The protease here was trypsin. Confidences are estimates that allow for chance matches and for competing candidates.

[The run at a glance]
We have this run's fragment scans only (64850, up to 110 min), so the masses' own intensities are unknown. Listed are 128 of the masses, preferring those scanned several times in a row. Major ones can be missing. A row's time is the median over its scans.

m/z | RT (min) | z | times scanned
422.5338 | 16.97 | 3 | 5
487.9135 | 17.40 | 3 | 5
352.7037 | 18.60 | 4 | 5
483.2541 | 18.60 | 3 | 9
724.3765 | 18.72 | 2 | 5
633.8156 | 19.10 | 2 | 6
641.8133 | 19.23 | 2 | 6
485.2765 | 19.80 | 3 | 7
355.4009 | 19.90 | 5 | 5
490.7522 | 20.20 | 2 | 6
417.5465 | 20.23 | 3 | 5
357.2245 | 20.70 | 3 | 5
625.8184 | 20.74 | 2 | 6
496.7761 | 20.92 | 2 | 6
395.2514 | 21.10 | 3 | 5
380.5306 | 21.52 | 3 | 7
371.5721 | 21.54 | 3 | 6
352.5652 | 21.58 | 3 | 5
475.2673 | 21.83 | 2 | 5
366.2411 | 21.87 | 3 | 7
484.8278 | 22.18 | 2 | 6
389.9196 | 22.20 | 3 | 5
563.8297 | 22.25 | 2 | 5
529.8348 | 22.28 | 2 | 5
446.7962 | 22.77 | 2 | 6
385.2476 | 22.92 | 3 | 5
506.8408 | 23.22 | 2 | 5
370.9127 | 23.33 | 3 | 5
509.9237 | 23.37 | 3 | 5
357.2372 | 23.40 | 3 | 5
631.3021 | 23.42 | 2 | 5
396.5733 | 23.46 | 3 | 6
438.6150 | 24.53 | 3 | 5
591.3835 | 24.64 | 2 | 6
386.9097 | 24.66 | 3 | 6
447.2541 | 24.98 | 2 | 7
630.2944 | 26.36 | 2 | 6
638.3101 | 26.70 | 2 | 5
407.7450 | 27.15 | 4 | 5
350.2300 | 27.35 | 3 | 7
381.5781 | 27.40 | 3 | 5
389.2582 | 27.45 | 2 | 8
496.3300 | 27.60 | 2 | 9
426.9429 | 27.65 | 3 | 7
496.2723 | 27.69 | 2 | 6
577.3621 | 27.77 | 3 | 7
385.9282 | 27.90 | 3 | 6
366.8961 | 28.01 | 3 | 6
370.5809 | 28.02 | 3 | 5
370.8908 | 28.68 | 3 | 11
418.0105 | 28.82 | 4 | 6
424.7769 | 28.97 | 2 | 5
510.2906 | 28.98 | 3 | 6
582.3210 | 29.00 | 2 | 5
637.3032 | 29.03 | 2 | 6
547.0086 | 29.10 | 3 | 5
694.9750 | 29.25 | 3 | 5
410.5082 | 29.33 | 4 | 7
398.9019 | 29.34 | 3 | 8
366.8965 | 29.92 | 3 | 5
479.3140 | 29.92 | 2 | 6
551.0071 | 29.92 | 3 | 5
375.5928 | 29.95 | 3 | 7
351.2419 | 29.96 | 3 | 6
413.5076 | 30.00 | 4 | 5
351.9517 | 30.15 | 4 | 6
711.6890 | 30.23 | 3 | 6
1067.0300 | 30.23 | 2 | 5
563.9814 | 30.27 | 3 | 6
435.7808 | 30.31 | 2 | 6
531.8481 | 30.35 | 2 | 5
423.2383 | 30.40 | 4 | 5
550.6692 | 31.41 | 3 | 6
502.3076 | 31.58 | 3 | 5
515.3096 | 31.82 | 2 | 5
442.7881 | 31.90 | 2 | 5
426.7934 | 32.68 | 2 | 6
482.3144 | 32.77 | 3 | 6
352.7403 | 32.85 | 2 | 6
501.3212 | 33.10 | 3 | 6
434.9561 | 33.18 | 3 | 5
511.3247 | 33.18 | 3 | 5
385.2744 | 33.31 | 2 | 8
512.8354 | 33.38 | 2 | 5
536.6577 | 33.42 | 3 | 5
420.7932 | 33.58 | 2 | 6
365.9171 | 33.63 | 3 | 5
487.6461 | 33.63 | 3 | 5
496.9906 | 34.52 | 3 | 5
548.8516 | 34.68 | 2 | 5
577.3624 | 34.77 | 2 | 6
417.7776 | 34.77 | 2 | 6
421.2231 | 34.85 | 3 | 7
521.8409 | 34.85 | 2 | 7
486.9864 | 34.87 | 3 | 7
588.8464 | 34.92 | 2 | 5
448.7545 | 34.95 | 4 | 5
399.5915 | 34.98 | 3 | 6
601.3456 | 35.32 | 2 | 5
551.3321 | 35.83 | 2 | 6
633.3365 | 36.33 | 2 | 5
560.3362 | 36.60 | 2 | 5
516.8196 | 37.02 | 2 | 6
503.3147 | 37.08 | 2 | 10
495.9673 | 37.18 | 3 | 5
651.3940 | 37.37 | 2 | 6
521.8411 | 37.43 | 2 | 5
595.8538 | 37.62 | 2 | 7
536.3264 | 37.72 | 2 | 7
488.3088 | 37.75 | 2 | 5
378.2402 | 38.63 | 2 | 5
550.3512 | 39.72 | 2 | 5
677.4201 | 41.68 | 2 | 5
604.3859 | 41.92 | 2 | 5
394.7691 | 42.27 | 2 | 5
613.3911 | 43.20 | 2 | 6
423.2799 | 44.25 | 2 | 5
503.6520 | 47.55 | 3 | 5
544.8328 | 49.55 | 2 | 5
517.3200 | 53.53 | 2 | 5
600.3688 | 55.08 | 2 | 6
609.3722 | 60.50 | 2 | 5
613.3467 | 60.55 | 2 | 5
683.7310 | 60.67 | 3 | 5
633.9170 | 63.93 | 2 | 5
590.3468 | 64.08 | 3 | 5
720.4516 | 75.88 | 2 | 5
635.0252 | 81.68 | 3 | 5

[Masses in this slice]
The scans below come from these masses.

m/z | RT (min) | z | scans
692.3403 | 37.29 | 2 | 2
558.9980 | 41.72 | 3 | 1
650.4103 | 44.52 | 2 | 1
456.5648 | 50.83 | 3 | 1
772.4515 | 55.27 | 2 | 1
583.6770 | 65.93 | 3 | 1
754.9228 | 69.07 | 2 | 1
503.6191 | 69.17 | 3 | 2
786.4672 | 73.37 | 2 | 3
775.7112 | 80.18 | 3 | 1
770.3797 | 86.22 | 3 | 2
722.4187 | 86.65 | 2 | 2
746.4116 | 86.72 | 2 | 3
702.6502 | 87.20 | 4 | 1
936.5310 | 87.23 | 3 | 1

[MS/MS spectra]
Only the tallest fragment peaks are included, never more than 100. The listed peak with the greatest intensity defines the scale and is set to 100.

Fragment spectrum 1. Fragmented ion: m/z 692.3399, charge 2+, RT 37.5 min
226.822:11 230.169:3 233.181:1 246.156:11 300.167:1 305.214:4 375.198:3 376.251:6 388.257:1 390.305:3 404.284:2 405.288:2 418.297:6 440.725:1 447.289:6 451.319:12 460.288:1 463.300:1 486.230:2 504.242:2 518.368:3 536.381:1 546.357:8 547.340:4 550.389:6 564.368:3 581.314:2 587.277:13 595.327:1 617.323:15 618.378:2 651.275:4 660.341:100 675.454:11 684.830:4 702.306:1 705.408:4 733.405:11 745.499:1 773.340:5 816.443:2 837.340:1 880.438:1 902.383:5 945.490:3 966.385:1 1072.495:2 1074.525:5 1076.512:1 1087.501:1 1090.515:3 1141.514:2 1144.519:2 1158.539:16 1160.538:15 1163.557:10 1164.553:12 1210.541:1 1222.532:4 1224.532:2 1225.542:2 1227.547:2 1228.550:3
Best match: [TMTpro]-IEADM[Oxidation]EEAR - 0.90
Assignments: y2 = 246.16; cleaved tag = 305.21; y3 = 375.20; a1 = 390.31; b1 = 418.30; y4-H2O = 486.23; y4 = 504.24; b2 = 547.34; y5-CH4SO = 587.28; b3 = 618.38; y5 = 651.28; precursor-CH4SO 2+ = 660.34; y6-CH4SO = 702.31; a4 = 705.41; b4 = 733.41; y7-CH4SO = 773.34; b5-CH4SO = 816.44; y7 = 837.34; b5 = 880.44; y8-CH4SO = 902.38; y8 = 966.39; b7-CH4SO = 1074.53

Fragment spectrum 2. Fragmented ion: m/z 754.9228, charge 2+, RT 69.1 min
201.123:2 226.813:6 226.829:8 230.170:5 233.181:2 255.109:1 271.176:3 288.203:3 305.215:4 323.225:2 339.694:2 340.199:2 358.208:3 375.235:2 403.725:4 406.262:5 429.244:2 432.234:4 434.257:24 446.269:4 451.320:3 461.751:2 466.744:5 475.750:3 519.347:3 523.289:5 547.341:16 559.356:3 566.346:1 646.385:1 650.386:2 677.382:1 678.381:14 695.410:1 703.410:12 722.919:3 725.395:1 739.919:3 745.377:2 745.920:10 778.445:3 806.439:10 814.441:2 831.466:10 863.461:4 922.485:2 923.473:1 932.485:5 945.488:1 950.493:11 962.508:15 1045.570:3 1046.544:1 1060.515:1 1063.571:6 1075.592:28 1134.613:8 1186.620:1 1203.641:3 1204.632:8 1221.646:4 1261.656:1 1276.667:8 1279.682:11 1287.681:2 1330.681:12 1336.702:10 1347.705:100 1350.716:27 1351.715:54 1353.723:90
Best match: [TMTpro]-ELMQGSLASLR - 0.99
Assignments: y2-NH3 = 271.18; y2 = 288.20; cleaved tag = 305.22; y3-NH3 = 358.21; y3 = 375.24; a1 = 406.26; y4-NH3 = 429.24; b1 = 434.26; y4 = 446.27; a2 = 519.35; b2 = 547.34; y5 = 559.36; y6 = 646.39; a3 = 650.39; b3 = 678.38; y7 = 703.41; precursor-H2O 2+ = 745.92; a4 = 778.45; b4 = 806.44; y8-NH3 = 814.44; y8 = 831.47; b5 = 863.46; b6-H2O = 932.49; y9-NH3 = 945.49; b6 = 950.49; y9 = 962.51; b7-H2O = 1045.57; b7-NH3 = 1046.54; b7 = 1063.57; y10 = 1075.59; b8 = 1134.61; b9-H2O = 1203.64; b9 = 1221.65

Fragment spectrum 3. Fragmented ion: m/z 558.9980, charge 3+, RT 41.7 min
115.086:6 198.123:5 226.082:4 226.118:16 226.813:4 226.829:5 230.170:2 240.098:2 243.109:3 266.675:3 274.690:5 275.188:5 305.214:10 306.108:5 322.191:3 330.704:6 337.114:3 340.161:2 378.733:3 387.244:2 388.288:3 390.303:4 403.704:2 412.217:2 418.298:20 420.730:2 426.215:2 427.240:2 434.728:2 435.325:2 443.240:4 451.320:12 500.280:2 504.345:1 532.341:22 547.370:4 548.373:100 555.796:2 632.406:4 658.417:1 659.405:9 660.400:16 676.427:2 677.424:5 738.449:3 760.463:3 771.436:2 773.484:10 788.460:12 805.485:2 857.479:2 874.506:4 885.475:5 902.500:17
Best match: [TMTpro]-LNQQNPQPK[TMTpro] - 0.99
Assignments: int. PQ-CO = 198.12; int. PQ = 226.12; int. NQ = 243.11; y2 2+ = 274.69; cleaved tag = 305.21; int. QNP = 340.16; y4-NH3 2+ = 378.73; y4 2+ = 387.24; a1 = 390.30; b1 = 418.30; y1 = 451.32; a2 = 504.35; b2 = 532.34; y2 = 548.37; a3 = 632.41; y3-H2O = 658.42; y3-NH3 = 659.41; b3 = 660.40; y3 = 676.43; a4 = 760.46; b4-NH3 = 771.44; y4 = 773.48; b4 = 788.46; a5 = 874.51; b5-NH3 = 885.48; b5 = 902.50

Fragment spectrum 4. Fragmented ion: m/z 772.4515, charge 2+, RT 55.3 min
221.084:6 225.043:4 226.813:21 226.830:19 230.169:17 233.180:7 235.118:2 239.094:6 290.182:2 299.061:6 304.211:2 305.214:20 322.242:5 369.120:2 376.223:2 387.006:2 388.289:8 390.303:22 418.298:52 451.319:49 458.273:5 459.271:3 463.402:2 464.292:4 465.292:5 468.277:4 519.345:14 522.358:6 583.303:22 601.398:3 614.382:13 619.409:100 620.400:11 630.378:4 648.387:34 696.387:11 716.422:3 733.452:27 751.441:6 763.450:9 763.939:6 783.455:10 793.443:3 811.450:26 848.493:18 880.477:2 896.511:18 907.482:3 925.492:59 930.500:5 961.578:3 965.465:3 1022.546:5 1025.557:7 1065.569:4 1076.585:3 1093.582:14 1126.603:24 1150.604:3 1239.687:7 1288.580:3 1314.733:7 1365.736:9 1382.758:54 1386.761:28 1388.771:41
Best match: [TMTpro]-ITEYNPAK[TMTpro] - 0.99
Assignments: cleaved tag = 305.21; a1 = 390.30; b1 = 418.30; y1 = 451.32; b2 = 519.35; y2 = 522.36; y3-H2O = 601.40; y3 = 619.41; b3-H2O = 630.38; b3 = 648.39; y4-NH3 = 716.42; y4 = 733.45; precursor-H2O 2+ = 763.45; precursor-NH3 2+ = 763.94; a4 = 783.46; b4-H2O = 793.44; b4 = 811.45; y5 = 896.51; b5-H2O = 907.48; b5 = 925.49; b6 = 1022.55; y6 = 1025.56; b7 = 1093.58; y7 = 1126.60

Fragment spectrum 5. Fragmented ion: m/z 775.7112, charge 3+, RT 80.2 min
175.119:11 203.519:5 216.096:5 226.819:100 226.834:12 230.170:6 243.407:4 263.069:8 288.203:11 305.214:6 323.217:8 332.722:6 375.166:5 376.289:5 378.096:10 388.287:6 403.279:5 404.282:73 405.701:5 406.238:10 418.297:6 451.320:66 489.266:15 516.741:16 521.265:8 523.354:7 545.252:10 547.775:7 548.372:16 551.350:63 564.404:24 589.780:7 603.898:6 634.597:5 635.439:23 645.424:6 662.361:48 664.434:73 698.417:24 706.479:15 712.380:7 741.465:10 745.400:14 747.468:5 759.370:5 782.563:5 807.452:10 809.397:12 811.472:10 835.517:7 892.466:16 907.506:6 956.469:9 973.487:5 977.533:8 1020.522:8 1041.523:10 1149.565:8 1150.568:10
Best match: [TMTpro]-VFIM[Oxidation]DDAEQFM[Oxidation]PNYLR - 0.99
Assignments: y1 = 175.12; y2 = 288.20; cleaved tag = 305.21; int. PNY = 375.17; a1 = 376.29; int. M[Oxidation]DD = 378.10; b1 = 404.28; a2 = 523.35; b2 = 551.35; y5 = 662.36; b3 = 664.43; y6-CH4SO = 745.40; b4-CH4SO = 747.47; y6 = 809.40; b4 = 811.47; y7-CH4SO = 892.47; y7 = 956.47; y8-CH4SO = 1020.52; b6 = 1041.52; y9-CH4SO = 1149.57; y9-CH4SO isotope = 1150.57

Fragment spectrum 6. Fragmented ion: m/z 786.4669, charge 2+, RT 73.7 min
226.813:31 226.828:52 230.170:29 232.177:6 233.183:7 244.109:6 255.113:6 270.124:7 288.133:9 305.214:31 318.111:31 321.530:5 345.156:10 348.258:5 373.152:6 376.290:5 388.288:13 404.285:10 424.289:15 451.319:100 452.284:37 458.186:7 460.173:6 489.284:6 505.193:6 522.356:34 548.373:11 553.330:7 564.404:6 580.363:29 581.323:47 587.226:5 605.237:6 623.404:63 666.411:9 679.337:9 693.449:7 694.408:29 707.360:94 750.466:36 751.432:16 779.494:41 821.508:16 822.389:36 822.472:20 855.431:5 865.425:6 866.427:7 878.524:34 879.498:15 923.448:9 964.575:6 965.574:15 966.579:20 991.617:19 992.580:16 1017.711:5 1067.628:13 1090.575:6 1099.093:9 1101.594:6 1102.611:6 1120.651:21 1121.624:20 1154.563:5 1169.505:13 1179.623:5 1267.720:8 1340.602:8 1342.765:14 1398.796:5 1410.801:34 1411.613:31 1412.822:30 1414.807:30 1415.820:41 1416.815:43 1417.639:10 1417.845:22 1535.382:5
Best match: [TMTpro]-FELGAGIEK[TMTpro] - 0.99
Assignments: cleaved tag = 305.21; a1 = 424.29; y1 = 451.32; b1 = 452.28; a2 = 553.33; y2 = 580.36; b2 = 581.32; a3 = 666.41; y3 = 693.45; b3 = 694.41; y4 = 750.47; b4 = 751.43; y5 = 821.51; b5 = 822.47; y6 = 878.52; b6 = 879.50; a7 = 964.58; y7 = 991.62; b7 = 992.58; y8 = 1120.65; b8 = 1121.62

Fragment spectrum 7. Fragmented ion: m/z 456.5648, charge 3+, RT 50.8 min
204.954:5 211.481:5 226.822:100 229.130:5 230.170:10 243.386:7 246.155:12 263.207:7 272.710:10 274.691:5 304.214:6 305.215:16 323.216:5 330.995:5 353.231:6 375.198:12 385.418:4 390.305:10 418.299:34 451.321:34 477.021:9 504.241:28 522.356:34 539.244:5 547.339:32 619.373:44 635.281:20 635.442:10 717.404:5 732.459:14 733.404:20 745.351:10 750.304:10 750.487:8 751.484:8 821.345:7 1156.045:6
Compared with scan 1, the neutral mass is about 15.99 Da lighter. Shared peaks include scan 1's b1, b2, b4, y2, y3 and y4. Shifted by that mass: that scan's y5 to 635.28, y7 to 821.35.
Best match: [TMTpro]-IEADMEEAR - 0.99
Assignments: y2-NH3 = 229.13; y2 = 246.16; cleaved tag = 305.22; y3 = 375.20; a1 = 390.31; b1 = 418.30; y4 = 504.24; b2 = 547.34; y5 = 635.28; b4 = 733.40; y6 = 750.30; y7 = 821.35

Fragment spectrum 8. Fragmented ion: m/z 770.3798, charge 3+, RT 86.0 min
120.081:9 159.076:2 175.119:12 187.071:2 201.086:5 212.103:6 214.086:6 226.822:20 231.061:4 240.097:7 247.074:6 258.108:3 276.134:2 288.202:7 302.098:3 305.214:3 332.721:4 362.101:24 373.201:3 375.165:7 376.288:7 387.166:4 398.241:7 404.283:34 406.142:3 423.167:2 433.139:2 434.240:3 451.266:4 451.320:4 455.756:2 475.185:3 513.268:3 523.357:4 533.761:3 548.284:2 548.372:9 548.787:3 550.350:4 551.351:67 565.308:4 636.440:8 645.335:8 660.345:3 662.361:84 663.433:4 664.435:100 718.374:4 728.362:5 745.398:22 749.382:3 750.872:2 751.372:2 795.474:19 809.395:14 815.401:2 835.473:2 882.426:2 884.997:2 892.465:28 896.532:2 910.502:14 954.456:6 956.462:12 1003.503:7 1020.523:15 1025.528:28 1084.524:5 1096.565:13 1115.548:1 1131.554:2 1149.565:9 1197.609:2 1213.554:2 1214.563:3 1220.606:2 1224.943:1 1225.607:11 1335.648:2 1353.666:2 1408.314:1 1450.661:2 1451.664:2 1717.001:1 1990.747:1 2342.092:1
Against scan 5, this peptide measures about 15.99 Da lighter. Recurring here: scan 5's b1, b2, b3, y1, y2, y5, y6 and y7. Moved by the same mass: that scan's b4 to 795.47, b6 to 1025.53.
Best match: [TMTpro]-VFIMDDAEQFM[Oxidation]PNYLR - 0.99
Assignments: imm. F = 120.08; int. DA-CO = 159.08; y1 = 175.12; int. DA = 187.07; int. AE = 201.09; int. PN = 212.10; int. DD = 231.06; int. EQ-H2O = 240.10; int. MD = 247.07; int. EQ = 258.11; int. QF = 276.13; y2 = 288.20; int. DDA = 302.10; cleaved tag = 305.21; int. MDD = 362.10; int. PNY = 375.17; a1 = 376.29; b1 = 404.28; int. QFM[Oxidation] = 423.17; int. MDDA = 433.14; y3-NH3 = 434.24; y3 = 451.27; int. IMDD = 475.19; a2 = 523.36; y4-NH3 = 548.28; b2 = 551.35; y4 = 565.31; a3 = 636.44; y5-NH3 = 645.34; y5 = 662.36; b3 = 664.44; y6-CH4SO = 745.40; b4 = 795.47; y6 = 809.40; y7-CH4SO = 892.47; b5 = 910.50; y7 = 956.46; y8-CH4SO = 1020.52; b6 = 1025.53; y8 = 1084.52; b7 = 1096.57; y9-CH4SO = 1149.57; a8 = 1197.61; y9 = 1213.55; y9 isotope = 1214.56; y10-CH4SO = 1220.61; b8 = 1225.61; b9-H2O = 1335.65; b9 = 1353.67; y12-CH4SO = 1450.66; y12-CH4SO isotope = 1451.66

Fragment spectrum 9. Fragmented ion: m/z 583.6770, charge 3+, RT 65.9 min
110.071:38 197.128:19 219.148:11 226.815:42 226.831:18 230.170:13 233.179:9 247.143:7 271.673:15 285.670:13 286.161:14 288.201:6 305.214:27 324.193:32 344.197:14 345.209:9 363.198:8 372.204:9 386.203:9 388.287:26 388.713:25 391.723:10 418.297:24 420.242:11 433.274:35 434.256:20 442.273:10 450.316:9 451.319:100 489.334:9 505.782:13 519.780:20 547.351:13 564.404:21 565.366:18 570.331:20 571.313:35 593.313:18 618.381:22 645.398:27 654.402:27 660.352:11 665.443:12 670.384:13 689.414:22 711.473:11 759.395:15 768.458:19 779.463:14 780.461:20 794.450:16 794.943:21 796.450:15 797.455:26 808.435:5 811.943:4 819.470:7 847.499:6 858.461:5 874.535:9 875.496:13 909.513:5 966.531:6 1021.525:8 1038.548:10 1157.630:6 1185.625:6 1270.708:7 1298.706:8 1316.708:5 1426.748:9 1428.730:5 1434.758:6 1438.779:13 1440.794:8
Best match: [TMTpro]-RADEVYFLK[TMTpro] - 0.98
Assignments: cleaved tag = 305.21; b3 2+ = 324.19; b4 2+ = 388.71; y1 = 451.32; b6 2+ = 519.78; y2 = 564.40; b7 2+ = 593.31; y3 = 711.47; b4-NH3 = 759.40; a5 = 847.50; b5-NH3 = 858.46; y4 = 874.54; b5 = 875.50; b6-NH3 = 1021.53; b6 = 1038.55; a7 = 1157.63; b7 = 1185.63; y8-H2O = 1270.71; b8 = 1298.71

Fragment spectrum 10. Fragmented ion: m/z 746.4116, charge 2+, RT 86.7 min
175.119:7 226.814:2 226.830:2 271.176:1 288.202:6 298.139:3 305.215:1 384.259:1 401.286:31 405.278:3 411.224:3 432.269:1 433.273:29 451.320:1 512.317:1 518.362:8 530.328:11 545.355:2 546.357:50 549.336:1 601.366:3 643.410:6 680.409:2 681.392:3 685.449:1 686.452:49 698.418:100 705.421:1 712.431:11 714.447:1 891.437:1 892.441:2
Best match: [TMTpro]-QLPC[Trioxidation]PAELLR - 0.90
Assignments: y1 = 175.12; y2-NH3 = 271.18; y2 = 288.20; int. PAE = 298.14; cleaved tag = 305.22; y3-NH3 = 384.26; y3 = 401.29; a1 = 405.28; int. PAEL = 411.22; b1 = 433.27; y4-H2O = 512.32; a2 = 518.36; y4 = 530.33; b2 = 546.36; y5 = 601.37; b3 = 643.41; y6-H2O = 680.41; y6-NH3 = 681.39; y6 = 698.42

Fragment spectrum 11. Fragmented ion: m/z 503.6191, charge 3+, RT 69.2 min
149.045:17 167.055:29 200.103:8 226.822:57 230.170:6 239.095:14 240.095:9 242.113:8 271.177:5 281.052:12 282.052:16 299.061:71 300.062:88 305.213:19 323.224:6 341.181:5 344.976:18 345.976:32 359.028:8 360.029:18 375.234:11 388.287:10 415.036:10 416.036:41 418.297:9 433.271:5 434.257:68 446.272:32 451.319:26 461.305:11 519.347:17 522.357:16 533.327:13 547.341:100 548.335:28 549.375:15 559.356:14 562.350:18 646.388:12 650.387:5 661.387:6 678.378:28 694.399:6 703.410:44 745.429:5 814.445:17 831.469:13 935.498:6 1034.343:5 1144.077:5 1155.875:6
Same neutral mass as scan 2, in a different charge state and at about the same time. Shared peaks include scan 2's b2, b3, y3, y4, y5, y6, y7 and y8.
Best match: [TMTpro]-ELMQGSLASLR - 0.99
Assignments: y2-NH3 = 271.18; cleaved tag = 305.21; y3 = 375.23; b1 = 434.26; y4 = 446.27; a2 = 519.35; b2 = 547.34; y5 = 559.36; y6 = 646.39; a3 = 650.39; b3 = 678.38; y7 = 703.41; y8-NH3 = 814.45; y8 = 831.47

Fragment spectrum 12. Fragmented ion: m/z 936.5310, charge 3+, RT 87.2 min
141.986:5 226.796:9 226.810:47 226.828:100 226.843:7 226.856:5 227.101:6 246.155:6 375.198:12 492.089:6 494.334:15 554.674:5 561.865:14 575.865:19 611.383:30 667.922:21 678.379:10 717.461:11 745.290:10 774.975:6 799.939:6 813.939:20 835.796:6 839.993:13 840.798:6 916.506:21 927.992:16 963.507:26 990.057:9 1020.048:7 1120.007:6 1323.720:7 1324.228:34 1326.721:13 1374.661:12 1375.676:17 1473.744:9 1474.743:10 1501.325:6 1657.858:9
Best match: [TMTpro]-K[TMTpro]LHYALVDEVDSILIDEAR - 0.99
Assignments: y2 = 246.16; y3 = 375.20; b3 2+ = 494.33; b4 2+ = 575.87; b5 2+ = 611.38; b6 2+ = 667.92; b7 2+ = 717.46; b8 2+ = 774.98; y8 = 916.51; b12 2+ = 990.06; y12 = 1374.66; y12 isotope = 1375.68; y13 = 1473.74; y13 isotope = 1474.74; y15 = 1657.86

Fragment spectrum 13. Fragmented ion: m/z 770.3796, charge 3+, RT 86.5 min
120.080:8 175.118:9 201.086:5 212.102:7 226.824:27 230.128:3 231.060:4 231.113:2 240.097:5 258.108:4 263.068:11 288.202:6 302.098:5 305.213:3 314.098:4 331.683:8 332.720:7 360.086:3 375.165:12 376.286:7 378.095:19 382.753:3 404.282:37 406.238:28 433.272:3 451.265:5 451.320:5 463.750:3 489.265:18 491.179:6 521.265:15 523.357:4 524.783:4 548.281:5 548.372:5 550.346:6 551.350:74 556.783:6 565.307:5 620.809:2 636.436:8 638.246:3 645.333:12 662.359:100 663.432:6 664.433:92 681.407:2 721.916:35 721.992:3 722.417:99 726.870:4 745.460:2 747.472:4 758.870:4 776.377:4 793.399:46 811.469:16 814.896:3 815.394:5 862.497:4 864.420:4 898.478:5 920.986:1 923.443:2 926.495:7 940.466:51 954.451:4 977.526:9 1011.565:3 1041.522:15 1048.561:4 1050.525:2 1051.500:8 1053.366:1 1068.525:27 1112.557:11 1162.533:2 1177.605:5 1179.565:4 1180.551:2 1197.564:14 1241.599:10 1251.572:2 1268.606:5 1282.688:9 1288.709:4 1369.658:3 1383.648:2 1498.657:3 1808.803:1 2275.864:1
Same precursor as scan 8. A modification may sit on another residue here, which would move the fragments between the two sites. Recurring here: that scan's b1, b2, b3, y1, y2, y3, y4 and y5.
Best match: [TMTpro]-VFIM[Oxidation]DDAEQFMPNYLR - 0.99
Assignments: imm. F = 120.08; y1 = 175.12; int. AE = 201.09; int. PN = 212.10; int. DD = 231.06; int. EQ-H2O = 240.10; int. EQ = 258.11; int. M[Oxidation]D = 263.07; y2 = 288.20; int. DDA = 302.10; cleaved tag = 305.21; y5 2+ = 331.68; int. PNY = 375.17; a1 = 376.29; int. M[Oxidation]DD = 378.10; b1 = 404.28; y3 = 451.27; int. IM[Oxidation]DD = 491.18; a2 = 523.36; y4-NH3 = 548.28; b2 = 551.35; y4 = 565.31; a3 = 636.44; y5-NH3 = 645.33; y5 = 662.36; b3 = 664.43; b4-CH4SO = 747.47; y6-NH3 = 776.38; y6 = 793.40; b4 = 811.47; b5-CH4SO = 862.50; y7-NH3 = 923.44; b5 = 926.50; y7 = 940.47; b6-CH4SO = 977.53; b6 = 1041.52; b7-CH4SO = 1048.56; y8-NH3 = 1051.50; y8 = 1068.53; b7 = 1112.56; b8-CH4SO = 1177.61; y9-H2O = 1179.57; y9-NH3 = 1180.55; y9 = 1197.56; b8 = 1241.60; y10-NH3 = 1251.57; y10 = 1268.61; b9 = 1369.66; y12 = 1498.66

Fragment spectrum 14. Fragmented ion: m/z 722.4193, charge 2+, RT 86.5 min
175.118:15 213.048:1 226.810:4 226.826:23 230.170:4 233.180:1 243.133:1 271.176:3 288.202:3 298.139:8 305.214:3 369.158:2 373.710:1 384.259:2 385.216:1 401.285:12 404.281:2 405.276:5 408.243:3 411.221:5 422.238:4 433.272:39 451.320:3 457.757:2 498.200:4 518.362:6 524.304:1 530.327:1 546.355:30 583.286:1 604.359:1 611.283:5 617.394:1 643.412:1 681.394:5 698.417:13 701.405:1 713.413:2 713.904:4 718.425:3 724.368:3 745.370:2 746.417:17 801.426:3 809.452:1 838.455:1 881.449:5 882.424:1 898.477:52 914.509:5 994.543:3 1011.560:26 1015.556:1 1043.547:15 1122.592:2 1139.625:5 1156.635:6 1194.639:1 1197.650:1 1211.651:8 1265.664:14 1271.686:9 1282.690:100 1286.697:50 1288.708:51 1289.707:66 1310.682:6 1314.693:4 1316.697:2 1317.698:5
Against scan 10, the neutral mass is about 47.98 Da lighter. Recurring here: that scan's b1, b2, b3, y1, y2, y3, y4 and y6.
Best match: [TMTpro]-QLPCPAELLR - 0.99
Assignments: y1 = 175.12; y2-NH3 = 271.18; y2 = 288.20; int. PAE = 298.14; cleaved tag = 305.21; int. PCPA = 369.16; y3-NH3 = 384.26; y3 = 401.29; a1 = 405.28; int. PAEL = 411.22; b1 = 433.27; int. PCPAE = 498.20; a2 = 518.36; int. PAELL = 524.30; y4 = 530.33; b2 = 546.36; int. PCPAEL = 611.28; b3 = 643.41; y6-NH3 = 681.39; y6 = 698.42; precursor-H2O 2+ = 713.41; precursor-NH3 2+ = 713.90; a4 = 718.43; b4 = 746.42; y7 = 801.43; y8-NH3 = 881.45; y8 = 898.48; b6 = 914.51; y9-NH3 = 994.54; y9 = 1011.56; a7 = 1015.56; b7 = 1043.55; b8 = 1156.64

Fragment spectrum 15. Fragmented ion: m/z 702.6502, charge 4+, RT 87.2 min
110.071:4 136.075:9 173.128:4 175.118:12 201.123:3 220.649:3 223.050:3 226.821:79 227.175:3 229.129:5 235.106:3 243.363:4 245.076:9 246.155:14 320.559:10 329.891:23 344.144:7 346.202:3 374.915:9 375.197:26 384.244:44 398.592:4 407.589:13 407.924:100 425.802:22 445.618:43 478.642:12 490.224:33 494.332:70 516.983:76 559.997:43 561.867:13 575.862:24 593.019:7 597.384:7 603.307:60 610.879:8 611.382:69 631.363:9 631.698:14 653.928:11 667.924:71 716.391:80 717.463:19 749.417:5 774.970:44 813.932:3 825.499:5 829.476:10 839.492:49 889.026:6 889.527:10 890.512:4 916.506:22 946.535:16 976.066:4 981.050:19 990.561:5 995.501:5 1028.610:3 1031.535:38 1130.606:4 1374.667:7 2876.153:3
Same neutral mass as scan 12, in a different charge state and at about the same time. The peaks in common include that scan's b5 2+, b6 2+, b7 2+, b8 2+, y2, y3, y8 and y12.
Best match: [TMTpro]-K[TMTpro]LHYALVDEVDSILIDEAR - 0.99
Assignments: imm. H = 110.07; imm. Y = 136.08; int. SI-CO = 173.13; y1 = 175.12; int. SI = 201.12; int. IL = 227.18; y2-NH3 = 229.13; int. YA = 235.11; int. DE = 245.08; y2 = 246.16; b3 3+ = 329.89; int. VDE = 344.14; y3 = 375.20; b4 3+ = 384.24; b5 3+ = 407.92; b2 2+ = 425.80; b6 3+ = 445.62; b7 3+ = 478.64; y4 = 490.22; b3 2+ = 494.33; b8 3+ = 516.98; b9 3+ = 560.00; b4 2+ = 575.86; b10 3+ = 593.02; y5 = 603.31; b5 2+ = 611.38; b11 3+ = 631.36; b11 3+ isotope = 631.70; b6 2+ = 667.92; y6 = 716.39; b7 2+ = 717.46; b8 2+ = 774.97; y7 = 829.48; b9 2+ = 839.49; b10 2+ = 889.03; b10 2+ isotope = 889.53; y8 = 916.51; b11 2+ = 946.54; b12-H2O 2+ = 981.05; y9 = 1031.54; y10 = 1130.61; y12 = 1374.67

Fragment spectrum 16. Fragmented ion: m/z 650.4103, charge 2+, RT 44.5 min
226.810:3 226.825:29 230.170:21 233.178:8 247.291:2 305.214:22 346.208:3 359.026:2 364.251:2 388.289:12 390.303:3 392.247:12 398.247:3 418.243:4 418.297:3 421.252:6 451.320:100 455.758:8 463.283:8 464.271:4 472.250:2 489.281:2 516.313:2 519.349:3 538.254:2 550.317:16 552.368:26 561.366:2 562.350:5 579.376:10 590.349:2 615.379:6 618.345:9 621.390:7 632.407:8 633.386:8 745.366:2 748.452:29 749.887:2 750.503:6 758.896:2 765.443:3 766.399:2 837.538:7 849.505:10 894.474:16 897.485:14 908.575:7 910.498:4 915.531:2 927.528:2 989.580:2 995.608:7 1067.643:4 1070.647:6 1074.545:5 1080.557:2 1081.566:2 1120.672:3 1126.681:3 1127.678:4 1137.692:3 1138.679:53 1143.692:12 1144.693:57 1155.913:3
Best match: [TMTpro]-SASVVTK[TMTpro] - 0.95
Assignments: cleaved tag = 305.21; a1 = 364.25; b1 = 392.25; y1 = 451.32; b2 = 463.28; b3 = 550.32; y2 = 552.37; b5 = 748.45; y4 = 750.50; y5 = 837.54; b6 = 849.51; y6 = 908.58

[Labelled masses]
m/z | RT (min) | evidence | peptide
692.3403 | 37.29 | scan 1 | [TMTpro]-IEADM[Oxidation]EEAR
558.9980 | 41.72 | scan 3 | [TMTpro]-LNQQNPQPK[TMTpro]
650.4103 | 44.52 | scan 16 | [TMTpro]-SASVVTK[TMTpro]
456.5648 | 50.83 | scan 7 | [TMTpro]-IEADMEEAR
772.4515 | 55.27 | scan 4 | [TMTpro]-ITEYNPAK[TMTpro]
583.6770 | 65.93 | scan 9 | [TMTpro]-RADEVYFLK[TMTpro]
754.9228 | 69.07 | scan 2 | [TMTpro]-ELMQGSLASLR
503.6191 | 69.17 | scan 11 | [TMTpro]-ELMQGSLASLR
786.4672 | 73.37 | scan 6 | [TMTpro]-FELGAGIEK[TMTpro]
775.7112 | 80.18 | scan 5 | [TMTpro]-VFIM[Oxidation]DDAEQFM[Oxidation]PNYLR
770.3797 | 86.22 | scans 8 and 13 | [TMTpro]-VFIM[Oxidation]DDAEQFMPNYLR
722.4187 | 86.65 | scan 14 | [TMTpro]-QLPCPAELLR
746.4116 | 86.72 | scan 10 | [TMTpro]-QLPC[Trioxidation]PAELLR
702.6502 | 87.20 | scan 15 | [TMTpro]-K[TMTpro]LHYALVDEVDSILIDEAR
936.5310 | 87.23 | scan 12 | [TMTpro]-K[TMTpro]LHYALVDEVDSILIDEAR